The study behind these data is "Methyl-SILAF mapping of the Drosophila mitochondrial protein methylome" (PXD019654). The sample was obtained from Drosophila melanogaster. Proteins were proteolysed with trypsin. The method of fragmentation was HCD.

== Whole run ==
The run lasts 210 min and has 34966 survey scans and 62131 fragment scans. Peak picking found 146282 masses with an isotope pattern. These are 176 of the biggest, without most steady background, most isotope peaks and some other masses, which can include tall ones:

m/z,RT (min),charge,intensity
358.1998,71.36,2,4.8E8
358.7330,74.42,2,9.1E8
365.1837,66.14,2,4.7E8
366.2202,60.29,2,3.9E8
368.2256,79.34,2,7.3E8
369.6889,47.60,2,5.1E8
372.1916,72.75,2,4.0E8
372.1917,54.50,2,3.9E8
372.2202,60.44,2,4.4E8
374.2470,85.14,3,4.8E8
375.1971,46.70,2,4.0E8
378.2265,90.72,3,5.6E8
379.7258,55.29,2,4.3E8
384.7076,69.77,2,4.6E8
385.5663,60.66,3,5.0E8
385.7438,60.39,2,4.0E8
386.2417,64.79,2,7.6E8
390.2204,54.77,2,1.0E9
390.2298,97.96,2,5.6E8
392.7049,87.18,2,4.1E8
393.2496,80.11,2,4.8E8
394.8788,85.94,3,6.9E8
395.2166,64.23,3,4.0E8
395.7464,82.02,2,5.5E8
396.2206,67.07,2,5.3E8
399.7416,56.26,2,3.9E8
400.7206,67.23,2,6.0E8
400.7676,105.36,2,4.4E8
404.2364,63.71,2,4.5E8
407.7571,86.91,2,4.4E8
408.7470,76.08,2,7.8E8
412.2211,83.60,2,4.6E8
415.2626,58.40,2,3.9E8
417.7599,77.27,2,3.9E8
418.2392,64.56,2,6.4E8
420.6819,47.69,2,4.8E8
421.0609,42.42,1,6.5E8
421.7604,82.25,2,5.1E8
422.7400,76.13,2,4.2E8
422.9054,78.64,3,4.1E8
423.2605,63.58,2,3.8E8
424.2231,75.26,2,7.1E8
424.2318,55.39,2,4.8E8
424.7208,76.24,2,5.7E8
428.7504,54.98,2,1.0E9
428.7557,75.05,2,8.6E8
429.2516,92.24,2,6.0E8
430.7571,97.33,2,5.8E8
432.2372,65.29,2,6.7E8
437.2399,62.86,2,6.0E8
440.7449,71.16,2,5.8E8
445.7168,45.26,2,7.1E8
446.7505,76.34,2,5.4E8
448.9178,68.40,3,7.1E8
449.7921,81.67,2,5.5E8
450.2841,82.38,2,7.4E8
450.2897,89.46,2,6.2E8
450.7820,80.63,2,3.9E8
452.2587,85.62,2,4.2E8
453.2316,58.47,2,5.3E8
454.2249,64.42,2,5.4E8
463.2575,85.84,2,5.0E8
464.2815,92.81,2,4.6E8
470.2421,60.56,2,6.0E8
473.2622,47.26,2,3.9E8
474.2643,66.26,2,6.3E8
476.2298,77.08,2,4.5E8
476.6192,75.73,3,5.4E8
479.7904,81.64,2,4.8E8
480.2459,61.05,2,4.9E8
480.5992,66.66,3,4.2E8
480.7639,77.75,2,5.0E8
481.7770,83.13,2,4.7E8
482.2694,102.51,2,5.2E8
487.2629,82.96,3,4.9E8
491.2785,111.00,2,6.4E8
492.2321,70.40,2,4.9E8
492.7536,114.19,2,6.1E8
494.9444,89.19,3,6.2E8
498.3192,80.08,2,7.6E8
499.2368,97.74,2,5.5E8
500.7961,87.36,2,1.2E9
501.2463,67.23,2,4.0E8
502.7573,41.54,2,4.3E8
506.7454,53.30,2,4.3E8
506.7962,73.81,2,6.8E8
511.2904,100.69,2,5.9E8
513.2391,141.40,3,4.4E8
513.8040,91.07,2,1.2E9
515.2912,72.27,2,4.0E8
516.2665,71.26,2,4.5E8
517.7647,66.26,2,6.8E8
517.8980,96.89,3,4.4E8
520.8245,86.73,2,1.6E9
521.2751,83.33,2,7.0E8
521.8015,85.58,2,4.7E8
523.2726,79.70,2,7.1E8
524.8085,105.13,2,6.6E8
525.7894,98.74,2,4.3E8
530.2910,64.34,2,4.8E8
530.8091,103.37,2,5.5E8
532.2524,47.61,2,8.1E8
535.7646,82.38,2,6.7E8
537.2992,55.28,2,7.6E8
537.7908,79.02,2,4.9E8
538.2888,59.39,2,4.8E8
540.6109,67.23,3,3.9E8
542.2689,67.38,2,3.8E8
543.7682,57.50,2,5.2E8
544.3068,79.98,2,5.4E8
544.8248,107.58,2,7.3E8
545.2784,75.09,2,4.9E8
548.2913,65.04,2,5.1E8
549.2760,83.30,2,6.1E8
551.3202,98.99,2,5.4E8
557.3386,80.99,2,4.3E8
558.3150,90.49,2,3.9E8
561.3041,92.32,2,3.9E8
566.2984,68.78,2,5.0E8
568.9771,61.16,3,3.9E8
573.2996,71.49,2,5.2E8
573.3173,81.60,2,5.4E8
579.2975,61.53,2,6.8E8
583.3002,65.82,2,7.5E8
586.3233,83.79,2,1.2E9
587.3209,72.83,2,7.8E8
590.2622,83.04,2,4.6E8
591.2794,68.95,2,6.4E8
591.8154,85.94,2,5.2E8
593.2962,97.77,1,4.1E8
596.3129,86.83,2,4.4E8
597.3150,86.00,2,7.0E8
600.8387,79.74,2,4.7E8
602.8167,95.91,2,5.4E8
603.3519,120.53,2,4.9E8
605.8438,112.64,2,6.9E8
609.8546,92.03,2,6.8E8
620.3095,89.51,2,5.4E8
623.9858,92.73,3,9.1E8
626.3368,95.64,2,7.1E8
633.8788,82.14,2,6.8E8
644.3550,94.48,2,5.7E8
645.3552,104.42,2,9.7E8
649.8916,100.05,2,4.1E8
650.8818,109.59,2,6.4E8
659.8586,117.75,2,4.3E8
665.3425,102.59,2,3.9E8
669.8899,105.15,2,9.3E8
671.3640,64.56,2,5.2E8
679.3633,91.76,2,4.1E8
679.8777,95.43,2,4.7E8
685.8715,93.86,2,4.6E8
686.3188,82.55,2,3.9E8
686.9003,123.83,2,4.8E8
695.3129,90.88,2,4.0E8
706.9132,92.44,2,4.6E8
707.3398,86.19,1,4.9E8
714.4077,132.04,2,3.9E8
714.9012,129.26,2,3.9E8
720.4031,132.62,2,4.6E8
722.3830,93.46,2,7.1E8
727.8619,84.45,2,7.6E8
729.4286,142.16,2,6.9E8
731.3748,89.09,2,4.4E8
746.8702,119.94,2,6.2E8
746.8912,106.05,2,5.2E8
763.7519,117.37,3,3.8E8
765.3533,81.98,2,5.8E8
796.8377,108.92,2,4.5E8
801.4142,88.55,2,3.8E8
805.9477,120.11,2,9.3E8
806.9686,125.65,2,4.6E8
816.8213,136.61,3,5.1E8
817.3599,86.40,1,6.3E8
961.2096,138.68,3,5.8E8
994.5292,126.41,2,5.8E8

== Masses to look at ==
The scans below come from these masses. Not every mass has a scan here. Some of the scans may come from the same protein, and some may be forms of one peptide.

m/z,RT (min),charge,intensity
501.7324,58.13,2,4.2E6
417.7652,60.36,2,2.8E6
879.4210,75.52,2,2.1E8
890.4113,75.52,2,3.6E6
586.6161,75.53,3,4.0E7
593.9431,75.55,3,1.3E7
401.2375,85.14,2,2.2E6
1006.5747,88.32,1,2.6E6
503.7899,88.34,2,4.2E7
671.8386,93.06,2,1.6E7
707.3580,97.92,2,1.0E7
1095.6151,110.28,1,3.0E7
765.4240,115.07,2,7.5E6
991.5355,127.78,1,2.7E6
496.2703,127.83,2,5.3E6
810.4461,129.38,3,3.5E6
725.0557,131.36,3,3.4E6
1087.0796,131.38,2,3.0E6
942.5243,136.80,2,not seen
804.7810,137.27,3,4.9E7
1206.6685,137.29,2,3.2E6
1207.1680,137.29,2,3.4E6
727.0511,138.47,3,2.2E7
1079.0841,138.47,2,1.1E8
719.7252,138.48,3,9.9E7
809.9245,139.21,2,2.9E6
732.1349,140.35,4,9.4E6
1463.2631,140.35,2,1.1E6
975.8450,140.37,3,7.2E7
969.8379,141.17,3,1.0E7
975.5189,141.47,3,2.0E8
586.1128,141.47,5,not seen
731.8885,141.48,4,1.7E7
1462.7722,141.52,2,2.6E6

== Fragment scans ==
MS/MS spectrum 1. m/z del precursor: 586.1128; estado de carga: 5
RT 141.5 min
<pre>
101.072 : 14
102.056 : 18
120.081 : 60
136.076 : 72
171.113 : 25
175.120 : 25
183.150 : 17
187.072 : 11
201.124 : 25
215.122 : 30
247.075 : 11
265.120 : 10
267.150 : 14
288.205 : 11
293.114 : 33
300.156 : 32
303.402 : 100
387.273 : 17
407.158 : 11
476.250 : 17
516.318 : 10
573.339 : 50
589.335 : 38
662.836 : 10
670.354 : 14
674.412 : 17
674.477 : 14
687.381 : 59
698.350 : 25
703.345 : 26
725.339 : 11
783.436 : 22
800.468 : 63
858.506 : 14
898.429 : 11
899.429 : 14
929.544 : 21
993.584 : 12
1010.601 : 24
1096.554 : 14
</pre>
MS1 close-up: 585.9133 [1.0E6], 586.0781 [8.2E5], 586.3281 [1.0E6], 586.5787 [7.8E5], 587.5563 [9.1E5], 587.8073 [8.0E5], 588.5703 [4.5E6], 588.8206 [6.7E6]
Ions assigned: imm. Y (136.076), y7+ (800.468), y6+ (687.381), y5+ (573.339), internal EY (293.114), b3+ (300.156), y1+ (175.120), b13++ (698.350), b2+ (171.113), y9+ (1010.601), y7-NH3+ (783.436), imm. E (102.056), internal QAIY (476.250), y3+ (387.273), imm. Q (101.072), y6-NH3+ (670.354), y9-NH3+ (993.584), y2+ (288.205), internal YEN (407.158), internal GE (187.072), internal EY-CO (265.120), b12++ (662.836), y4+ (516.318)
Leading candidate: LGEPSEYAHLVQAIYENPLLNGEVIR via the M+2 peak
Probability: 0.85
Runners-up: another sequence or form (0.15)

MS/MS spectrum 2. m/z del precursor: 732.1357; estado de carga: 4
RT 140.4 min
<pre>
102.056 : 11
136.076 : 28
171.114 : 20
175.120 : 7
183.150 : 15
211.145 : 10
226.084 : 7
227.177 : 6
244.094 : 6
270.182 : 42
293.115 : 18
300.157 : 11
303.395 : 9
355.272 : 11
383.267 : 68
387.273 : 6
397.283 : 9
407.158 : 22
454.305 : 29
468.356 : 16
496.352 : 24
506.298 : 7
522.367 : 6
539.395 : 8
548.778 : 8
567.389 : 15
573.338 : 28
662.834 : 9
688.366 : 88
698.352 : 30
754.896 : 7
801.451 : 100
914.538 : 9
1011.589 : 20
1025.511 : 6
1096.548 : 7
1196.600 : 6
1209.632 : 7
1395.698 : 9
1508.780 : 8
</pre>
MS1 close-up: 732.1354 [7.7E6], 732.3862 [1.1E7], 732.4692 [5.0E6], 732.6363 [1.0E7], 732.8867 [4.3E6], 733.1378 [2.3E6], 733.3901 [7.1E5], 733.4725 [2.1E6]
Ions assigned: y7+ (801.451), y6+ (688.366), b13++ (698.352), imm. Y (136.076), y5+ (573.338), internal YEN (407.158), b2+ (171.114), y9+ (1011.589), internal EY (293.115), internal PL-CO (183.150), imm. E (102.056), b3+ (300.157), internal PL (211.145), b13+ (1395.698), b12++ (662.834), y8+ (914.538), b14+ (1508.780), y1+ (175.120), b14++ (754.896), y9++ (506.298), internal EN-H2O (226.084), y3+ (387.273), internal LL (227.177), internal EN (244.094), b11+ (1196.600)
Leading candidate: LGEPSEYAHLVQAIYENPLLN[Deamidated]GEVIR
Probability: 0.99

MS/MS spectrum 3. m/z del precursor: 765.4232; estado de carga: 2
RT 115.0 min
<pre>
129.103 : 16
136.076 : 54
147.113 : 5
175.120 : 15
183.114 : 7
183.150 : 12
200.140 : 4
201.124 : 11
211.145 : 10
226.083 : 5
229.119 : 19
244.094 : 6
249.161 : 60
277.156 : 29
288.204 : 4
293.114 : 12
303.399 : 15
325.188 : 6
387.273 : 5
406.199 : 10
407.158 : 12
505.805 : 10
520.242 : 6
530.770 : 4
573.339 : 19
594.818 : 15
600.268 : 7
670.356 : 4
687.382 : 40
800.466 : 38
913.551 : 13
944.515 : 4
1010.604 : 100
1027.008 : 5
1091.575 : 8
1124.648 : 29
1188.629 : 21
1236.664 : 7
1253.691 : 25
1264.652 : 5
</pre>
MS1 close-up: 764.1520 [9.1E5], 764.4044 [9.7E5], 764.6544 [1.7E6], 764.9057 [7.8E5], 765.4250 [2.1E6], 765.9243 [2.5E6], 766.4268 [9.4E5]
Against scan 2, the neutral mass is about 1395.68 Da lighter. Recurring here: that scan's y1+, y3+ and y5+.
Ions assigned: y9+ (1010.604), a2+ (249.161), imm. Y (136.076), y6+ (687.382), y7+ (800.466), b2+ (277.156), y10+ (1124.648), y11+ (1253.691), internal EV (229.119), y5+ (573.339), y1+ (175.120), y8+ (913.551), internal PL-CO (183.150), internal YEN (407.158), internal YE (293.114), internal EV-CO (201.124), b3+ (406.199), internal PL (211.145), y9++ (505.805), y11-NH3+ (1236.664), b5-NH3+ (600.268), internal EN (244.094), internal NPL (325.188), b4+ (520.242), internal EN-H2O (226.083), y3+ (387.273), y6-NH3+ (670.356), y2+ (288.204)
Leading candidate: IYENPLLNGEVIR
Probability: 0.99

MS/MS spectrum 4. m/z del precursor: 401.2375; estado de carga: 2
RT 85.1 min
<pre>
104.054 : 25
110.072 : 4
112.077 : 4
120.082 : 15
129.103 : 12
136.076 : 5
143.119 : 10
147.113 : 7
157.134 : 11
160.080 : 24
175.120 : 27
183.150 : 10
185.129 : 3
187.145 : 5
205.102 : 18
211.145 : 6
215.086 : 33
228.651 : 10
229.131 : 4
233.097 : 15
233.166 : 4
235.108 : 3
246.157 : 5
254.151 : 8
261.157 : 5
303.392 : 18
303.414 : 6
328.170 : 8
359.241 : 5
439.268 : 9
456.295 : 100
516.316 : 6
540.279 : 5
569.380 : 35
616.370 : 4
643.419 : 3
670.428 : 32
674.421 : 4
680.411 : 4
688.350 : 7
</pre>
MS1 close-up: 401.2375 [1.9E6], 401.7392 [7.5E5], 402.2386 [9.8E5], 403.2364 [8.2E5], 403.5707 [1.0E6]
Ions assigned: y4+ (456.295), y5+ (569.380), b2-H2O+ (215.086), y6+ (670.428), y1+ (175.120), imm. M (104.054), a2+ (205.102), b2+ (233.097), internal IA-CO (157.134), y4++ (228.651), internal LP-CO (183.150), y4-NH3+ (439.268), b3-H2O+ (328.170), internal LP (211.145), y3+ (359.241), y2+ (246.157), y2-NH3+ (229.131), internal IA (185.129)
Leading candidate: MTLPIAR
Probability: 0.99

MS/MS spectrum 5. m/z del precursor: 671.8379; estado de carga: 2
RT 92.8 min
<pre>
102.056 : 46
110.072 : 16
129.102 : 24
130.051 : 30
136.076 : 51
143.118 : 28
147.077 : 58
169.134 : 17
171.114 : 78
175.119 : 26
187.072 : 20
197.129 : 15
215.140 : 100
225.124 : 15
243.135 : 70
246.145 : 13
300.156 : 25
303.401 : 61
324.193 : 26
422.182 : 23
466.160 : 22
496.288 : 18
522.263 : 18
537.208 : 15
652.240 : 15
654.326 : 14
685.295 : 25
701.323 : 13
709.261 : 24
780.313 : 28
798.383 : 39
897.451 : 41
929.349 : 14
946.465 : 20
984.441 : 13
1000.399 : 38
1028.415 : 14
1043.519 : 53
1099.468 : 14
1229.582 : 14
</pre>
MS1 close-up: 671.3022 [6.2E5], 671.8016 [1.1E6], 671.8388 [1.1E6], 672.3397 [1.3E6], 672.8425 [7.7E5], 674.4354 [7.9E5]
Ions assigned: b2+ (171.114), y1+ (147.077), y9+ (1043.519), imm. Y (136.076), imm. E (102.056), y1-NH3+ (130.051), a2+ (143.118), internal PSEYAH (685.295), b3+ (300.156), y8+ (946.465), y9++ (522.263), y4+ (496.288), imm. H (110.072), y11+ (1229.582), y2+ (246.145), b9+ (984.441)
Leading candidate: LGEPSEYAHLVQ
Probability: 0.99

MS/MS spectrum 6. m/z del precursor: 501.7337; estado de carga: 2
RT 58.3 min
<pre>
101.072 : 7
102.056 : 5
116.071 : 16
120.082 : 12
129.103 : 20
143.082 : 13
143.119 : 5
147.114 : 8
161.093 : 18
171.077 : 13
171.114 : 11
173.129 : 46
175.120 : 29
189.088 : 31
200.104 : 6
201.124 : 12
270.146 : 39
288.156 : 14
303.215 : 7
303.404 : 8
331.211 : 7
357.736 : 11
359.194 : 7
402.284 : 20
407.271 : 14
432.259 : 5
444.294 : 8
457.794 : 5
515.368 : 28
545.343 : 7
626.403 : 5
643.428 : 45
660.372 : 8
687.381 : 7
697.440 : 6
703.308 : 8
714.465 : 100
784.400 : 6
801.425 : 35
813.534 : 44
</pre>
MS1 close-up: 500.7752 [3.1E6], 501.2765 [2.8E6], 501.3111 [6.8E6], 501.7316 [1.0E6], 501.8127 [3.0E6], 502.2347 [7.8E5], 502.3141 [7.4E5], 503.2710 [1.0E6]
Ions assigned: b2+ (171.114), y6+ (703.308), imm. E (102.056), a2+ (143.119)
Leading candidate: LGEPSEYAH
Probability: 0.35
Runners-up: another sequence or form (0.65)

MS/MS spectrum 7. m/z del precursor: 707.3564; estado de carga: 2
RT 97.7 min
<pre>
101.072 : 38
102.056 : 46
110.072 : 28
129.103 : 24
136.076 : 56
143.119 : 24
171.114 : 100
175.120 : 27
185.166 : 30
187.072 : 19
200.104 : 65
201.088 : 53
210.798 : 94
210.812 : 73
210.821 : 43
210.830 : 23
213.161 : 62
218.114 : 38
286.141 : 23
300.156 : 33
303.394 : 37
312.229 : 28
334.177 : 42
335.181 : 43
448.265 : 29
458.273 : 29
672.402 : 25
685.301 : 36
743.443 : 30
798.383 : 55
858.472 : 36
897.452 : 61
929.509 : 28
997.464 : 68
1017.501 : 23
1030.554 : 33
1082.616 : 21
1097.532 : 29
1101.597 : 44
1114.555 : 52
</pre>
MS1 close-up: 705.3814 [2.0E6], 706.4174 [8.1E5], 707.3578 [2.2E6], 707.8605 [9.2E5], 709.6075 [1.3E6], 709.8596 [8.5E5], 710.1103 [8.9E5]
Compared with scan 5, this peptide measures about 71.04 Da heavier. The peaks in common include scan 5's b2+ and b3+. Moved by the same mass: scan 5's y1+ to 218.114 (y2+ here), y8+ to 1017.501 (y9+ here), y9+ to 1114.555 (y10+ here).
Ions assigned: b2+ (171.114), y2-H2O+ (200.104), imm. Y (136.076), y2-NH3+ (201.088), y10+ (1114.555), imm. E (102.056), imm. Q (101.072), y2+ (218.114), internal PSEYAH (685.301), b3+ (300.156), b10+ (1097.532), imm. H (110.072), a2+ (143.119), y9+ (1017.501)
Leading candidate: LGEPSEYAHLVQA
Probability: 0.90

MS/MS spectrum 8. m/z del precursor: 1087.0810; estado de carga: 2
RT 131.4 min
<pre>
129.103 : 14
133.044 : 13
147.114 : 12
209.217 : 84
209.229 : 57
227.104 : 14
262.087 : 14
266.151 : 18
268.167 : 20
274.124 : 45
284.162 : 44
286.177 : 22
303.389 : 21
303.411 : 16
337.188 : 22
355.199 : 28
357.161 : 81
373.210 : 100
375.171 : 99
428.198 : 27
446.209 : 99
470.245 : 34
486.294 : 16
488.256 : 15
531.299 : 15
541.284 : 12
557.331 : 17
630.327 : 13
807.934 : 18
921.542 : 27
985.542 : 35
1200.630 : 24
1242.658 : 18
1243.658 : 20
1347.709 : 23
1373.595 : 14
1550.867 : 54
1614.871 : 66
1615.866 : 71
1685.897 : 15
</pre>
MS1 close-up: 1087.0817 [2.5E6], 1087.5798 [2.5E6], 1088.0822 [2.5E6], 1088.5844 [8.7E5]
Ions assigned: y3+ (373.210), internal C[Carbamidomethyl]TIA (446.209), b3+ (375.171), b3-H2O+ (357.161), y15+ isotope (1615.866), y15+ (1614.871), y15-CH4SO+ (1550.867), b2+ (274.124), y9+ (985.542), b4-H2O+ (470.245), y3-H2O+ (355.199), y9-CH4SO+ (921.542), y11+ (1200.630), y12+ (1347.709), internal TIA (286.177), internal PGL (268.167), y15++ (807.934), y5+ (557.331), y4+ (486.294), y16+ (1685.897), b4+ (488.256), internal PE (227.104), internal C[Carbamidomethyl]T (262.087), y1-H2O+ (129.103), internal PGLFNT (630.327), imm. C(cam) (133.044), b5-H2O+ (541.284), y1+ (147.114)
Leading candidate: IC[Carbamidomethyl]TIAPGLFNTPM[Oxidation]LAALPEK
Probability: 0.99

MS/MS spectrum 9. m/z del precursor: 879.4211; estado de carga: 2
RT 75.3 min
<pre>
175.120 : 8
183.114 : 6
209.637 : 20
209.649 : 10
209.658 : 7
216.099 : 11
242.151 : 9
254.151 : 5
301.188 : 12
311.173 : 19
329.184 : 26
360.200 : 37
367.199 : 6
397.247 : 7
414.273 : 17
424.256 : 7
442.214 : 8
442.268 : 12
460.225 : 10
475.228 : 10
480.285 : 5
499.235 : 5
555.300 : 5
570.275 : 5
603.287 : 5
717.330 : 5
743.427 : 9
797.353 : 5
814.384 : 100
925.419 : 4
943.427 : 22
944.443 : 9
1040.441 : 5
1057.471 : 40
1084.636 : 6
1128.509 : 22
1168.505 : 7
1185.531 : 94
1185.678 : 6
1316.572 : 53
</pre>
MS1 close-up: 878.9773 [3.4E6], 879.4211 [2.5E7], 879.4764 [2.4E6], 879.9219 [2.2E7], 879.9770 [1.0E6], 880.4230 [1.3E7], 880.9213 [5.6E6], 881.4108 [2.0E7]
Ions assigned: y7+ (814.384), y11+ (1185.531), y12+ (1316.572), y9+ (1057.471), y3+ (360.200), b4+ (329.184), y8+ (943.427), y10+ (1128.509), b4-H2O+ (311.173), a5+ (414.273), a4+ (301.188), b5+ (442.268), internal SAG (216.099), y4+ (475.228), internal AGL (242.151), y1+ (175.120), b5-H2O+ (424.256), y11-NH3+ (1168.505), b2-H2O+ (183.114), y7-NH3+ (797.353), b3-H2O+ (254.151), y9-NH3+ (1040.441), b6-H2O+ (555.300), y5+ (603.287), y6+ (717.330), y8-H2O+ (925.419)
Leading candidate: LSAGLMGANEPNQDGQR
Probability: 0.99

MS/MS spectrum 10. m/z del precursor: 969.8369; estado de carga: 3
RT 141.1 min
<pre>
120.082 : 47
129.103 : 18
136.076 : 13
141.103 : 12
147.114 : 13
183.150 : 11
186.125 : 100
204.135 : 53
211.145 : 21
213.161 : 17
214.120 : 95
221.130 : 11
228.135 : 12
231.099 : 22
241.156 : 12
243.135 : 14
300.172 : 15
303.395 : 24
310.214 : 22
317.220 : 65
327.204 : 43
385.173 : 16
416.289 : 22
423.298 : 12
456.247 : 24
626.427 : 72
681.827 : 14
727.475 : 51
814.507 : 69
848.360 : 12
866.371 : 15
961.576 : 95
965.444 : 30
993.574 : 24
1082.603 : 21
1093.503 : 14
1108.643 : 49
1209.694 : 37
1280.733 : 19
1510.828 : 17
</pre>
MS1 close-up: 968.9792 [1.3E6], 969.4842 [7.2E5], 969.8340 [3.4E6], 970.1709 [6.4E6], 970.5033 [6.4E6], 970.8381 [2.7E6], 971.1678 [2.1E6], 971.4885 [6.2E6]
Ions assigned: y7+ (814.507), a2+ (231.099), y12-H2O+ (1280.733), y1-H2O+ (129.103), y14-H2O+ (1510.828), y1+ (147.114)
Leading candidate: EEPILNNAQQQNDDTAPKSPKEVTIK
Probability: 0.45
Runners-up: another sequence or form (0.55)

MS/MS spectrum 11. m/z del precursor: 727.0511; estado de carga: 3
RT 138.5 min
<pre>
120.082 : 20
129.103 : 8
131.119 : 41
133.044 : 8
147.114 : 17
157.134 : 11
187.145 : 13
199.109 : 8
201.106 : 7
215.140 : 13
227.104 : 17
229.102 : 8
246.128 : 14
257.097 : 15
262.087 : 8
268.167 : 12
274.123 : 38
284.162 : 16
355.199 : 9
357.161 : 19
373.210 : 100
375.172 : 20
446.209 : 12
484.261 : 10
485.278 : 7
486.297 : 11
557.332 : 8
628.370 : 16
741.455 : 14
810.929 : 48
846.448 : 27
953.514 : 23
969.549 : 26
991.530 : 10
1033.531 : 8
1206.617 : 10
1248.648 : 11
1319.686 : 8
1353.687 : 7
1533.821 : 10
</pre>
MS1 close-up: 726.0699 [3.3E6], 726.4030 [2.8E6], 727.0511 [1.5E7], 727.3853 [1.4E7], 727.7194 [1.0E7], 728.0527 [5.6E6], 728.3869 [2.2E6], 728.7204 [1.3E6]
Ions assigned: none
Leading candidate: no peptide assigned

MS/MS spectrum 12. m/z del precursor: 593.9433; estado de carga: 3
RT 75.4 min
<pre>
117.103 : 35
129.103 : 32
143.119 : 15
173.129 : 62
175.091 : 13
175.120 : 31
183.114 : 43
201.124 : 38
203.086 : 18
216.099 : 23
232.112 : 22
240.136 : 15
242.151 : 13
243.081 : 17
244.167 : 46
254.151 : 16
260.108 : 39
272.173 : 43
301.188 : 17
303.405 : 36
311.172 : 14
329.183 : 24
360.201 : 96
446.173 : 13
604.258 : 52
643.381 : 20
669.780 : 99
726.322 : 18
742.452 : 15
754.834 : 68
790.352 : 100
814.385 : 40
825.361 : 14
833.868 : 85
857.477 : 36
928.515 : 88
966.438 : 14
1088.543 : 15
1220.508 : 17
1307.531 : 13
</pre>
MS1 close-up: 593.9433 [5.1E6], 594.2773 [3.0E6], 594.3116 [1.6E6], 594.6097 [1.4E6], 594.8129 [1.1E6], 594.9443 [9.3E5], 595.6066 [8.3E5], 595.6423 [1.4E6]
Relative to scan 9, this peptide measures about 21.98 Da heavier. Recurring here: scan 9's b4+, y1+, y3+ and y7+.
Ions assigned: y15++ (790.352), y12++ (669.780), y3+ (360.201), y16++ (833.868), y14++ (754.834), a2+ (173.129), y11++ (604.258), a3+ (244.167), b2-H2O+ (183.114), y7+ (814.385), internal MGA (260.108), b2+ (201.124), y1+ (175.120), b4+ (329.183), internal SAG (216.099), y13++ (726.322), a4+ (301.188), b3-H2O+ (254.151), y16-NH3++ (825.361), b10+ (966.438), b4-H2O+ (311.172), internal AGL (242.151)
Leading candidate: LSAGLMGANEPNQDGQR with a sodium ion in place of a proton (+21.982 Da); the site is not settled
Probability: 0.90

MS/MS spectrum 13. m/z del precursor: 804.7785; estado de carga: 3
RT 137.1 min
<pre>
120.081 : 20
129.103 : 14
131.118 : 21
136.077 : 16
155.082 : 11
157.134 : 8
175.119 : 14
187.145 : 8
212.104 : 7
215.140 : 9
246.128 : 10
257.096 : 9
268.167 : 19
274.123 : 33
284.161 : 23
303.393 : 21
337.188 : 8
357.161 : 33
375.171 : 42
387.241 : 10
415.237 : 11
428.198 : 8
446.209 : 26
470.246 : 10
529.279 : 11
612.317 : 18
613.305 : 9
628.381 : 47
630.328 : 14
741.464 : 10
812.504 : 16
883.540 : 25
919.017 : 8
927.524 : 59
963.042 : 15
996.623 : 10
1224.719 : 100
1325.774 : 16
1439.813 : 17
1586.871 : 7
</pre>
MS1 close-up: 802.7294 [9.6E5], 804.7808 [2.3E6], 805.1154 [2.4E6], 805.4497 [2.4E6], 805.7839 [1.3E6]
Against scan 8, the neutral mass is about 239.17 Da heavier. Recurring here: scan 8's b2+ and b3+. Moved by the same mass, divided by the ion's charge: that scan's y9+ to 1224.719 (y11+ here), y11+ to 1439.813 (y13+ here), y12+ to 1586.871 (y14+ here), y15++ to 927.524 (y17++ here).
Ions assigned: y11+ (1224.719), y17++ (927.524), y5+ (628.381), b3+ (375.171), b3-H2O+ (357.161), b2+ (274.123), internal C[Carbamidomethyl]TIA (446.209), y8+ (883.540), imm. F (120.081), internal PGL (268.167), y13+ (1439.813), y12+ (1325.774), y7+ (812.504), y18++ (963.042), internal PGLFNT (630.328), y1+ (175.119), internal PGLF (415.237), internal PGLFN (529.279), internal PG (155.082), y6+ (741.464), a2+ (246.128), y9+ (996.623), b4-H2O+ (470.246), internal TI (215.140), y17-NH3++ (919.017), internal TI-CO (187.145), y14+ (1586.871)
Leading candidate: IC[Carbamidomethyl]TIAPGLFNTPMLAALPEKVR
Probability: 0.99

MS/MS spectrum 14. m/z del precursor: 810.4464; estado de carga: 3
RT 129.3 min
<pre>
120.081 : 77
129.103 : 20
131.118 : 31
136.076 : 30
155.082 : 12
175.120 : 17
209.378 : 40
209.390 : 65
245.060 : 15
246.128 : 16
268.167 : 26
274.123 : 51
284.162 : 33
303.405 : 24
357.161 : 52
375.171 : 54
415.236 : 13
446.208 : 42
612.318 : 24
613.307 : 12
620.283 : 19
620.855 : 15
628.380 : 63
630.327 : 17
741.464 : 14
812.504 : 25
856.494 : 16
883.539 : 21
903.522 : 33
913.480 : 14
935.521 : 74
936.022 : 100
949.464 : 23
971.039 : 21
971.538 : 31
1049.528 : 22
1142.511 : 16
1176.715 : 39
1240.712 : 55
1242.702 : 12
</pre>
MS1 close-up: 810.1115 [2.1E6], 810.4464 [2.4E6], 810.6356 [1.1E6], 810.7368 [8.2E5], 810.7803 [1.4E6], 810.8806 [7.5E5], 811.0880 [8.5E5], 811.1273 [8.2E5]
Ions assigned: y17++ isotope (936.022), imm. F (120.081), y17++ (935.521), y5+ (628.380), y11+ (1240.712), b3+ (375.171), b3-H2O+ (357.161), b2+ (274.123), internal C[Carbamidomethyl]TIA (446.208), y11-CH4SO+ (1176.715), y17-CH4SO++ (903.522), y18++ isotope (971.538), internal PGL (268.167), y7+ (812.504), y8+ (883.539), y18++ (971.039), internal PGLFNT (630.327), y1+ (175.120), a2+ (246.128), y11++ (620.855), y6+ (741.464), internal PGLF (415.236), internal PG (155.082)
Leading candidate: IC[Carbamidomethyl]TIAPGLFNTPM[Oxidation]LAALPEKVR via the M+1 peak
Probability: 0.90

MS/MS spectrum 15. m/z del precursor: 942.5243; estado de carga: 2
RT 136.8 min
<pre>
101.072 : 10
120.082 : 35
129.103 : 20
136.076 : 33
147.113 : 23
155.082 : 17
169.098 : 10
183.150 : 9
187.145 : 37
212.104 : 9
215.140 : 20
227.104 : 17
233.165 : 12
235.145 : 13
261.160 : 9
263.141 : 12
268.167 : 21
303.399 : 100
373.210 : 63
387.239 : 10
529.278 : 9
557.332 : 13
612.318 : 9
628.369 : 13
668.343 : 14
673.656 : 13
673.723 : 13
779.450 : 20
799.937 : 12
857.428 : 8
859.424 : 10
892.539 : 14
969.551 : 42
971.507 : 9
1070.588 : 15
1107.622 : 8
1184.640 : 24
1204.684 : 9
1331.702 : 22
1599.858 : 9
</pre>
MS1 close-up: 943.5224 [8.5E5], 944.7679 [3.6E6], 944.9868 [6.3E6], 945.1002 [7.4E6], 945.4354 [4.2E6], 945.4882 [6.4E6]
Against scan 8, the neutral mass is about 289.11 Da lighter. The peaks in common include that scan's y1+, y3+ and y5+.
Ions assigned: y3+ (373.210), y9+ (969.551), a2+ (187.145), imm. F (120.082), y11+ (1184.640), y1+ (147.113), y12+ (1331.702), b3-H2O+ (268.167), y1-H2O+ (129.103), b2+ (215.140), internal PE (227.104), internal PG (155.082), y10+ (1070.588), y6+ (628.369), y5+ (557.332), internal LF-CO (233.165), y15++ (799.937), internal AP (169.098), internal PGLFN (529.278), internal LF (261.160)
Leading candidate: TIAPGLFNTPMLAALPEK
Probability: 0.99

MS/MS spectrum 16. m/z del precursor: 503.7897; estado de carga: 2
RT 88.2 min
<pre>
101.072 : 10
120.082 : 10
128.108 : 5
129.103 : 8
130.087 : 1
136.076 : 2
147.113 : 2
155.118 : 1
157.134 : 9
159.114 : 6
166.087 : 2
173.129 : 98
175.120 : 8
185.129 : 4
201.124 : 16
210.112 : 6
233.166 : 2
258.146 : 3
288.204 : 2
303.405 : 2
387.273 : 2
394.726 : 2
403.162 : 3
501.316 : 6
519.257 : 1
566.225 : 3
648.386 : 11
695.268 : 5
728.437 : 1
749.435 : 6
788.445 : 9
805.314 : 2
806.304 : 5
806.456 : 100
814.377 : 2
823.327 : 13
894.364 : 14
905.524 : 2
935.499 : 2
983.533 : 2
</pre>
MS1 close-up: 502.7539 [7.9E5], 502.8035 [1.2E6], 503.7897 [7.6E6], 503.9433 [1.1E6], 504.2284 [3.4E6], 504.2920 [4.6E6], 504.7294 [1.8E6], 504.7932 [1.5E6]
Ions assigned: y7+ (806.456), a2+ (173.129), b2+ (201.124), y5+ (648.386), imm. F (120.082), y7-H2O+ (788.445), y1+ (175.120), y6+ (749.435), y4+ (501.316), b3+ (258.146), y2+ (288.204), y8+ (905.524), y3+ (387.273), y7-H2O++ (394.726)
Leading candidate: TVGTFNVIR
Probability: 0.99

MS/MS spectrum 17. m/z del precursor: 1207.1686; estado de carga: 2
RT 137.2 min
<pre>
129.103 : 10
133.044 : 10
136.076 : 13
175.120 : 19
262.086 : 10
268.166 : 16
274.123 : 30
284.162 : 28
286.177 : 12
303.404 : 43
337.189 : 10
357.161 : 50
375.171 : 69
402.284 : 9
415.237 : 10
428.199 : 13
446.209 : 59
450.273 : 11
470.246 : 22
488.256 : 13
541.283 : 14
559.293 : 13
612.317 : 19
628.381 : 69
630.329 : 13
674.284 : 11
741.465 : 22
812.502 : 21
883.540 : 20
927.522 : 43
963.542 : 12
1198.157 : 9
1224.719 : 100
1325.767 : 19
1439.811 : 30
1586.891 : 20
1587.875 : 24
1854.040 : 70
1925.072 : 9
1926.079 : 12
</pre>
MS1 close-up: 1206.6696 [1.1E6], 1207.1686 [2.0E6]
Ions assigned: y11+ (1224.719), y17+ (1854.040), y5+ (628.381), b3+ (375.171), internal C[Carbamidomethyl]TIA (446.209), b3-H2O+ (357.161), y17++ (927.522), b2+ (274.123), y13+ (1439.811), y6+ (741.465), b4-H2O+ (470.246), y7+ (812.502), y14+ (1586.891), y8+ (883.540), y12+ (1325.767), y1+ (175.120), internal PGL (268.166), b5-H2O+ (541.283), b4+ (488.256), b5+ (559.293), internal PGLFNT (630.329), y18+ isotope (1926.079), internal TIA (286.177), imm. C(cam) (133.044), internal PGLF (415.237), internal C[Carbamidomethyl]T (262.086), y3+ (402.284), p-NH3++ (1198.157), y18+ (1925.072)
Leading candidate: IC[Carbamidomethyl]TIAPGLFNTPMLAALPEKVR via the M+1 peak
Probability: 0.99

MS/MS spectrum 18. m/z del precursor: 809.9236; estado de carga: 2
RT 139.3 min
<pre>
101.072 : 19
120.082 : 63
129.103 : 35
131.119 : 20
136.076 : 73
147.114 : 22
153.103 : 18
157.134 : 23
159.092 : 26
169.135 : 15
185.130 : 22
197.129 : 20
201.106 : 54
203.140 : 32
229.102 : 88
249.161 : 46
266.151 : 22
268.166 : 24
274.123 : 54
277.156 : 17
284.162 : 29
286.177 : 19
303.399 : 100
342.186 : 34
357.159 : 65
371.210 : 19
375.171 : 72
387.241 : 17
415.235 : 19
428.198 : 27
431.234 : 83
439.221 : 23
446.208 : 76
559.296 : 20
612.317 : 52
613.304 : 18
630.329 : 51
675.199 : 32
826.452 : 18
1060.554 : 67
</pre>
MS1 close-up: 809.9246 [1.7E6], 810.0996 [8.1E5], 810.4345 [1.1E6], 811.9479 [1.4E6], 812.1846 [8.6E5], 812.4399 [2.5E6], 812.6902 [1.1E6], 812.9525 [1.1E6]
Relative to scan 13, the neutral mass is about 793.48 Da lighter. The peaks in common include that scan's b2+ and b3+. Moved by the same mass: scan 13's y9+ to 203.140 (y2+ here), y11+ to 431.234 (y4+ here).
Ions assigned: y4+ (431.234), internal C[Carbamidomethyl]TIA (446.208), b3+ (375.171), y10+ (1060.554), b3-H2O+ (357.159), imm. F (120.082), b2+ (274.123), internal PGLFNT (630.329), internal PML (342.186), y2+ (203.140), internal PGL (268.166), y2-H2O+ (185.130), b5+ (559.296), internal PGLF (415.235), internal TIA (286.177), b8+ (826.452)
Leading candidate: IC[Carbamidomethyl]TIAPGLFNTPMLA
Probability: 0.80
Runners-up: IC[Carbamidomethyl]TAIPGLFNTPMLA (0.05)
The order of two neighbouring residues is in doubt.

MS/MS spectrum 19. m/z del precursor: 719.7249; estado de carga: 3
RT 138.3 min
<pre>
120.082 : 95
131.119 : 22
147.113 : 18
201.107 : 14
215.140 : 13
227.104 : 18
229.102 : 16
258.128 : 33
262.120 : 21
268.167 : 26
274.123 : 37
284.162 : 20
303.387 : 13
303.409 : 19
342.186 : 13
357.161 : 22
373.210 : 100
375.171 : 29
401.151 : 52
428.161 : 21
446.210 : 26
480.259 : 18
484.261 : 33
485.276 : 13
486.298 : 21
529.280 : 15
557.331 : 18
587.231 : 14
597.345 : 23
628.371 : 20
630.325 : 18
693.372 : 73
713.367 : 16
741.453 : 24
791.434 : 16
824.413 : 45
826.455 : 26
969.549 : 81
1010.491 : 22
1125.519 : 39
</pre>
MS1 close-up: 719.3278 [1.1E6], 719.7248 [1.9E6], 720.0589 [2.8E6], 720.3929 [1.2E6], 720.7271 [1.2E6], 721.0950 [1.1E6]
Relative to scan 8, this peptide measures about 15.99 Da lighter. Shared peaks include scan 8's b2+, b3+, y1+, y3+, y4+ and y5+. Moved by the same mass: that scan's y9+ to 969.549.
Ions assigned: y3+ (373.210), imm. F (120.082), y9+ (969.549), b2+ (274.123), internal PMLAA (484.261), b3+ (375.171), internal PGL (268.167), internal C[Carbamidomethyl]TIA (446.210), b8+ (826.455), y7+ (741.453), internal PMLAAL (597.345), b3-H2O+ (357.161), internal FN (262.120), y4+ (486.298), y6+ (628.371), y1+ (147.113), y5+ (557.331), internal PGLFNT (630.325), internal PE (227.104), internal PM (229.102), b7+ (713.367), internal PGLFN (529.280), internal PM-CO (201.107), y9++ (485.276), internal PML (342.186), internal TI (215.140)
Leading candidate: IC[Carbamidomethyl]TIAPGLFNTPMLAALPEK
Probability: 0.99

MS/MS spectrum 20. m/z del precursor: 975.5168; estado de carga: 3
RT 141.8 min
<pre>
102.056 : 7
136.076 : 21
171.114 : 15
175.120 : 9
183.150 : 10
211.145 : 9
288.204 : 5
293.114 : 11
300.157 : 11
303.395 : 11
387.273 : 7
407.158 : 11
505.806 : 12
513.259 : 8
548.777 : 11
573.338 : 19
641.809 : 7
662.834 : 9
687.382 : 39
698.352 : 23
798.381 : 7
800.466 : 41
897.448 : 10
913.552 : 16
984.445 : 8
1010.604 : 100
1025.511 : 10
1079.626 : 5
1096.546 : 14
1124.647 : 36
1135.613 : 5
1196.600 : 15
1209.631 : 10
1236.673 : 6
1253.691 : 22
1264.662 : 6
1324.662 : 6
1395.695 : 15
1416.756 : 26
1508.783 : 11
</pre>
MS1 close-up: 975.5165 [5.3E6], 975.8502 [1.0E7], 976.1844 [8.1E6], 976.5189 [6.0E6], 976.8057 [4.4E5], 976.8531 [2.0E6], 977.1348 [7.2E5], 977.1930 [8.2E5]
Relative to scan 2, this peptide measures about 0.99 Da lighter. Recurring here: that scan's b11+, b12++, b13+, b13++, b14+, y1+, y3+ and y5+. Shifted by that mass, divided by the ion's charge: scan 2's y6+ to 687.382, y7+ to 800.466, y8+ to 913.552, y9+ to 1010.604, y9++ to 505.806.
Ions assigned: y9+ (1010.604), y7+ (800.466), y6+ (687.382), y10+ (1124.647), y12+ (1416.756), b13++ (698.352), y11+ (1253.691), imm. Y (136.076), y5+ (573.338), y8+ (913.552), b13+ (1395.695), b2+ (171.114), b11+ (1196.600), y9++ (505.806), internal EY (293.114), b14+ (1508.783), internal YEN (407.158), b3+ (300.157), internal PL-CO (183.150), y1+ (175.120), b12++ (662.834), internal PL (211.145), b9+ (984.445), imm. E (102.056), y3+ (387.273), b12+ (1324.662), y22++ (1264.662), y11-NH3+ (1236.673), y2+ (288.204)
Leading candidate: LGEPSEYAHLVQAIYENPLLNGEVIR
Probability: 0.99

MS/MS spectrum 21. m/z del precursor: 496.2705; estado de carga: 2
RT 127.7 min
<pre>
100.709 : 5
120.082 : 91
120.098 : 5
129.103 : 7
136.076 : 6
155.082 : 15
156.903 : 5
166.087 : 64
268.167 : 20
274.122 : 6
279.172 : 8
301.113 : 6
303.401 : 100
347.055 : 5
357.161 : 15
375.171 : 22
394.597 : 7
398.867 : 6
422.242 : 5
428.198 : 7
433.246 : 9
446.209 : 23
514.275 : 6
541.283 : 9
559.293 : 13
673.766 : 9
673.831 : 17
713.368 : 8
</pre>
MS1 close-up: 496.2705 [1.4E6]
Relative to scan 19, the neutral mass is about 1165.63 Da lighter. The peaks in common include that scan's b2+, b3+ and b7+.
Ions assigned: imm. F (120.082), y1+ (166.087), internal C[Carbamidomethyl]TIA (446.209), b3+ (375.171), internal PGL (268.167), b3-H2O+ (357.161), internal PG (155.082), b5+ (559.293), b5-H2O+ (541.283), y4+ (433.246), y2+ (279.172), b7+ (713.368), b2+ (274.122)
Leading candidate: IC[Carbamidomethyl]TIAPGLF
Probability: 0.98

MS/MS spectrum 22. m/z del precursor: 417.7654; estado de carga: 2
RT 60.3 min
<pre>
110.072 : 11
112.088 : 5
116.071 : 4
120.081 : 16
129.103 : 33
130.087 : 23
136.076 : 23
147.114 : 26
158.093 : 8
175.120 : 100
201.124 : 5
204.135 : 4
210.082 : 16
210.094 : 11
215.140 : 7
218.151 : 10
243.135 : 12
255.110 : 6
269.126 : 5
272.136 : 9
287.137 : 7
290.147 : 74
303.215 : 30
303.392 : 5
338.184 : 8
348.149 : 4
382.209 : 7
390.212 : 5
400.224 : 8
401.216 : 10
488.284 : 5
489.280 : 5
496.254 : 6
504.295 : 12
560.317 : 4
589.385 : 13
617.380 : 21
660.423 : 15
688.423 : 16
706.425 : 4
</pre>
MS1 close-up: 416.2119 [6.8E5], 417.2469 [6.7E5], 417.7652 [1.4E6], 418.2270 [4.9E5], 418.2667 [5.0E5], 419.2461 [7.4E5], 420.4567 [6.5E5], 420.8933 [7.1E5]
Ions assigned: y1-H2O+ (129.103), y1+ (147.114), y1-NH3+ (130.087), b5+ (617.380), b6+ (688.423), imm. F (120.081), a6+ (660.423), a5+ (589.385), b4+ (504.295), y2+ (218.151), imm. R-NH3 (112.088), y2-NH3+ (201.124)
Leading candidate: VRTFLAK
Probability: 0.85
Runners-up: another sequence or form (0.15)

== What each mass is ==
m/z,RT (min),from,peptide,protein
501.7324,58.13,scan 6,LGEPSEYAH (only a guess),"scu, if the peptide is right"
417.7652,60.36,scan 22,VRTFLAK,scu
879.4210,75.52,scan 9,LSAGLMGANEPNQDGQR,scu
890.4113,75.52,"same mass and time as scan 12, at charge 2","LSAGLMGANEPNQDGQR plus a sodium ion in place of a proton (+21.982 Da), site not determined",scu
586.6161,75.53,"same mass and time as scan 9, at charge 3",LSAGLMGANEPNQDGQR,scu
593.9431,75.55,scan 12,LSAGLMGANEPNQDGQR + a sodium ion in place of a proton (+21.982 Da) (site open),scu
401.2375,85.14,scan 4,MTLPIAR,scu
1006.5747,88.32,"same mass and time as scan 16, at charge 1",TVGTFNVIR,scu
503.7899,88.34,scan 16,TVGTFNVIR,scu
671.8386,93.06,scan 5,LGEPSEYAHLVQ,scu
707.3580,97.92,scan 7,LGEPSEYAHLVQA,scu
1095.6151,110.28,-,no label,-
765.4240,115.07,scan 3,IYENPLLNGEVIR,scu
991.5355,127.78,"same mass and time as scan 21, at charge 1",IC[Carbamidomethyl]TIAPGLF,scu
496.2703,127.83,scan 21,IC[Carbamidomethyl]TIAPGLF,scu
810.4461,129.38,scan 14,IC[Carbamidomethyl]TIAPGLFNTPM[Oxidation]LAALPEKVR via the M+1 peak,scu
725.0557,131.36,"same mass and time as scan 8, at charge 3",IC[Carbamidomethyl]TIAPGLFNTPM[Oxidation]LAALPEK,scu
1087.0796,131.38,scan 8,IC[Carbamidomethyl]TIAPGLFNTPM[Oxidation]LAALPEK,scu
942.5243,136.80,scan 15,TIAPGLFNTPMLAALPEK,scu
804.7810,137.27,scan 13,IC[Carbamidomethyl]TIAPGLFNTPMLAALPEKVR,scu
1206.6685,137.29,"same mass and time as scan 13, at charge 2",IC[Carbamidomethyl]TIAPGLFNTPMLAALPEKVR,scu
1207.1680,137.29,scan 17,IC[Carbamidomethyl]TIAPGLFNTPMLAALPEKVR via the M+1 peak,scu
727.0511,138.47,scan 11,no label,-
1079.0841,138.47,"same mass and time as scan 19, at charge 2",IC[Carbamidomethyl]TIAPGLFNTPMLAALPEK,scu
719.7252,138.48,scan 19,IC[Carbamidomethyl]TIAPGLFNTPMLAALPEK,scu
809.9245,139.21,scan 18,IC[Carbamidomethyl]TIAPGLFNTPMLA (uncertain),"scu, if the peptide is right"
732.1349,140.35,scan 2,LGEPSEYAHLVQAIYENPLLN[Deamidated]GEVIR,scu
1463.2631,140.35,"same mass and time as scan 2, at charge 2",LGEPSEYAHLVQAIYENPLLN[Deamidated]GEVIR,scu
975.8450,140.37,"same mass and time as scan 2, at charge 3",LGEPSEYAHLVQAIYENPLLN[Deamidated]GEVIR,scu
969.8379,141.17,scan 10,EEPILNNAQQQNDDTAPKSPKEVTIK (only a guess),-
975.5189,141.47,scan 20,LGEPSEYAHLVQAIYENPLLNGEVIR,scu
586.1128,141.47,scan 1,LGEPSEYAHLVQAIYENPLLNGEVIR via the M+2 peak,scu
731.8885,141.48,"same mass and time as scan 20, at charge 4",LGEPSEYAHLVQAIYENPLLNGEVIR,scu
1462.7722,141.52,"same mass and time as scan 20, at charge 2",LGEPSEYAHLVQAIYENPLLNGEVIR,scu

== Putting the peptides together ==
- Scans 1, 2, 3, 4, 5, 7, 8, 9, 12, 13, 14, 15, 16, 17, 19, 20, 21 and 22: 12 peptides of 3-hydroxyacyl-CoA dehydrogenase type-2 (scu, O18404). These scans cover residues 116-141, 172-178, 187-213 and 221-246 of its 255 residues. Scans 6 and 18 may belong here too.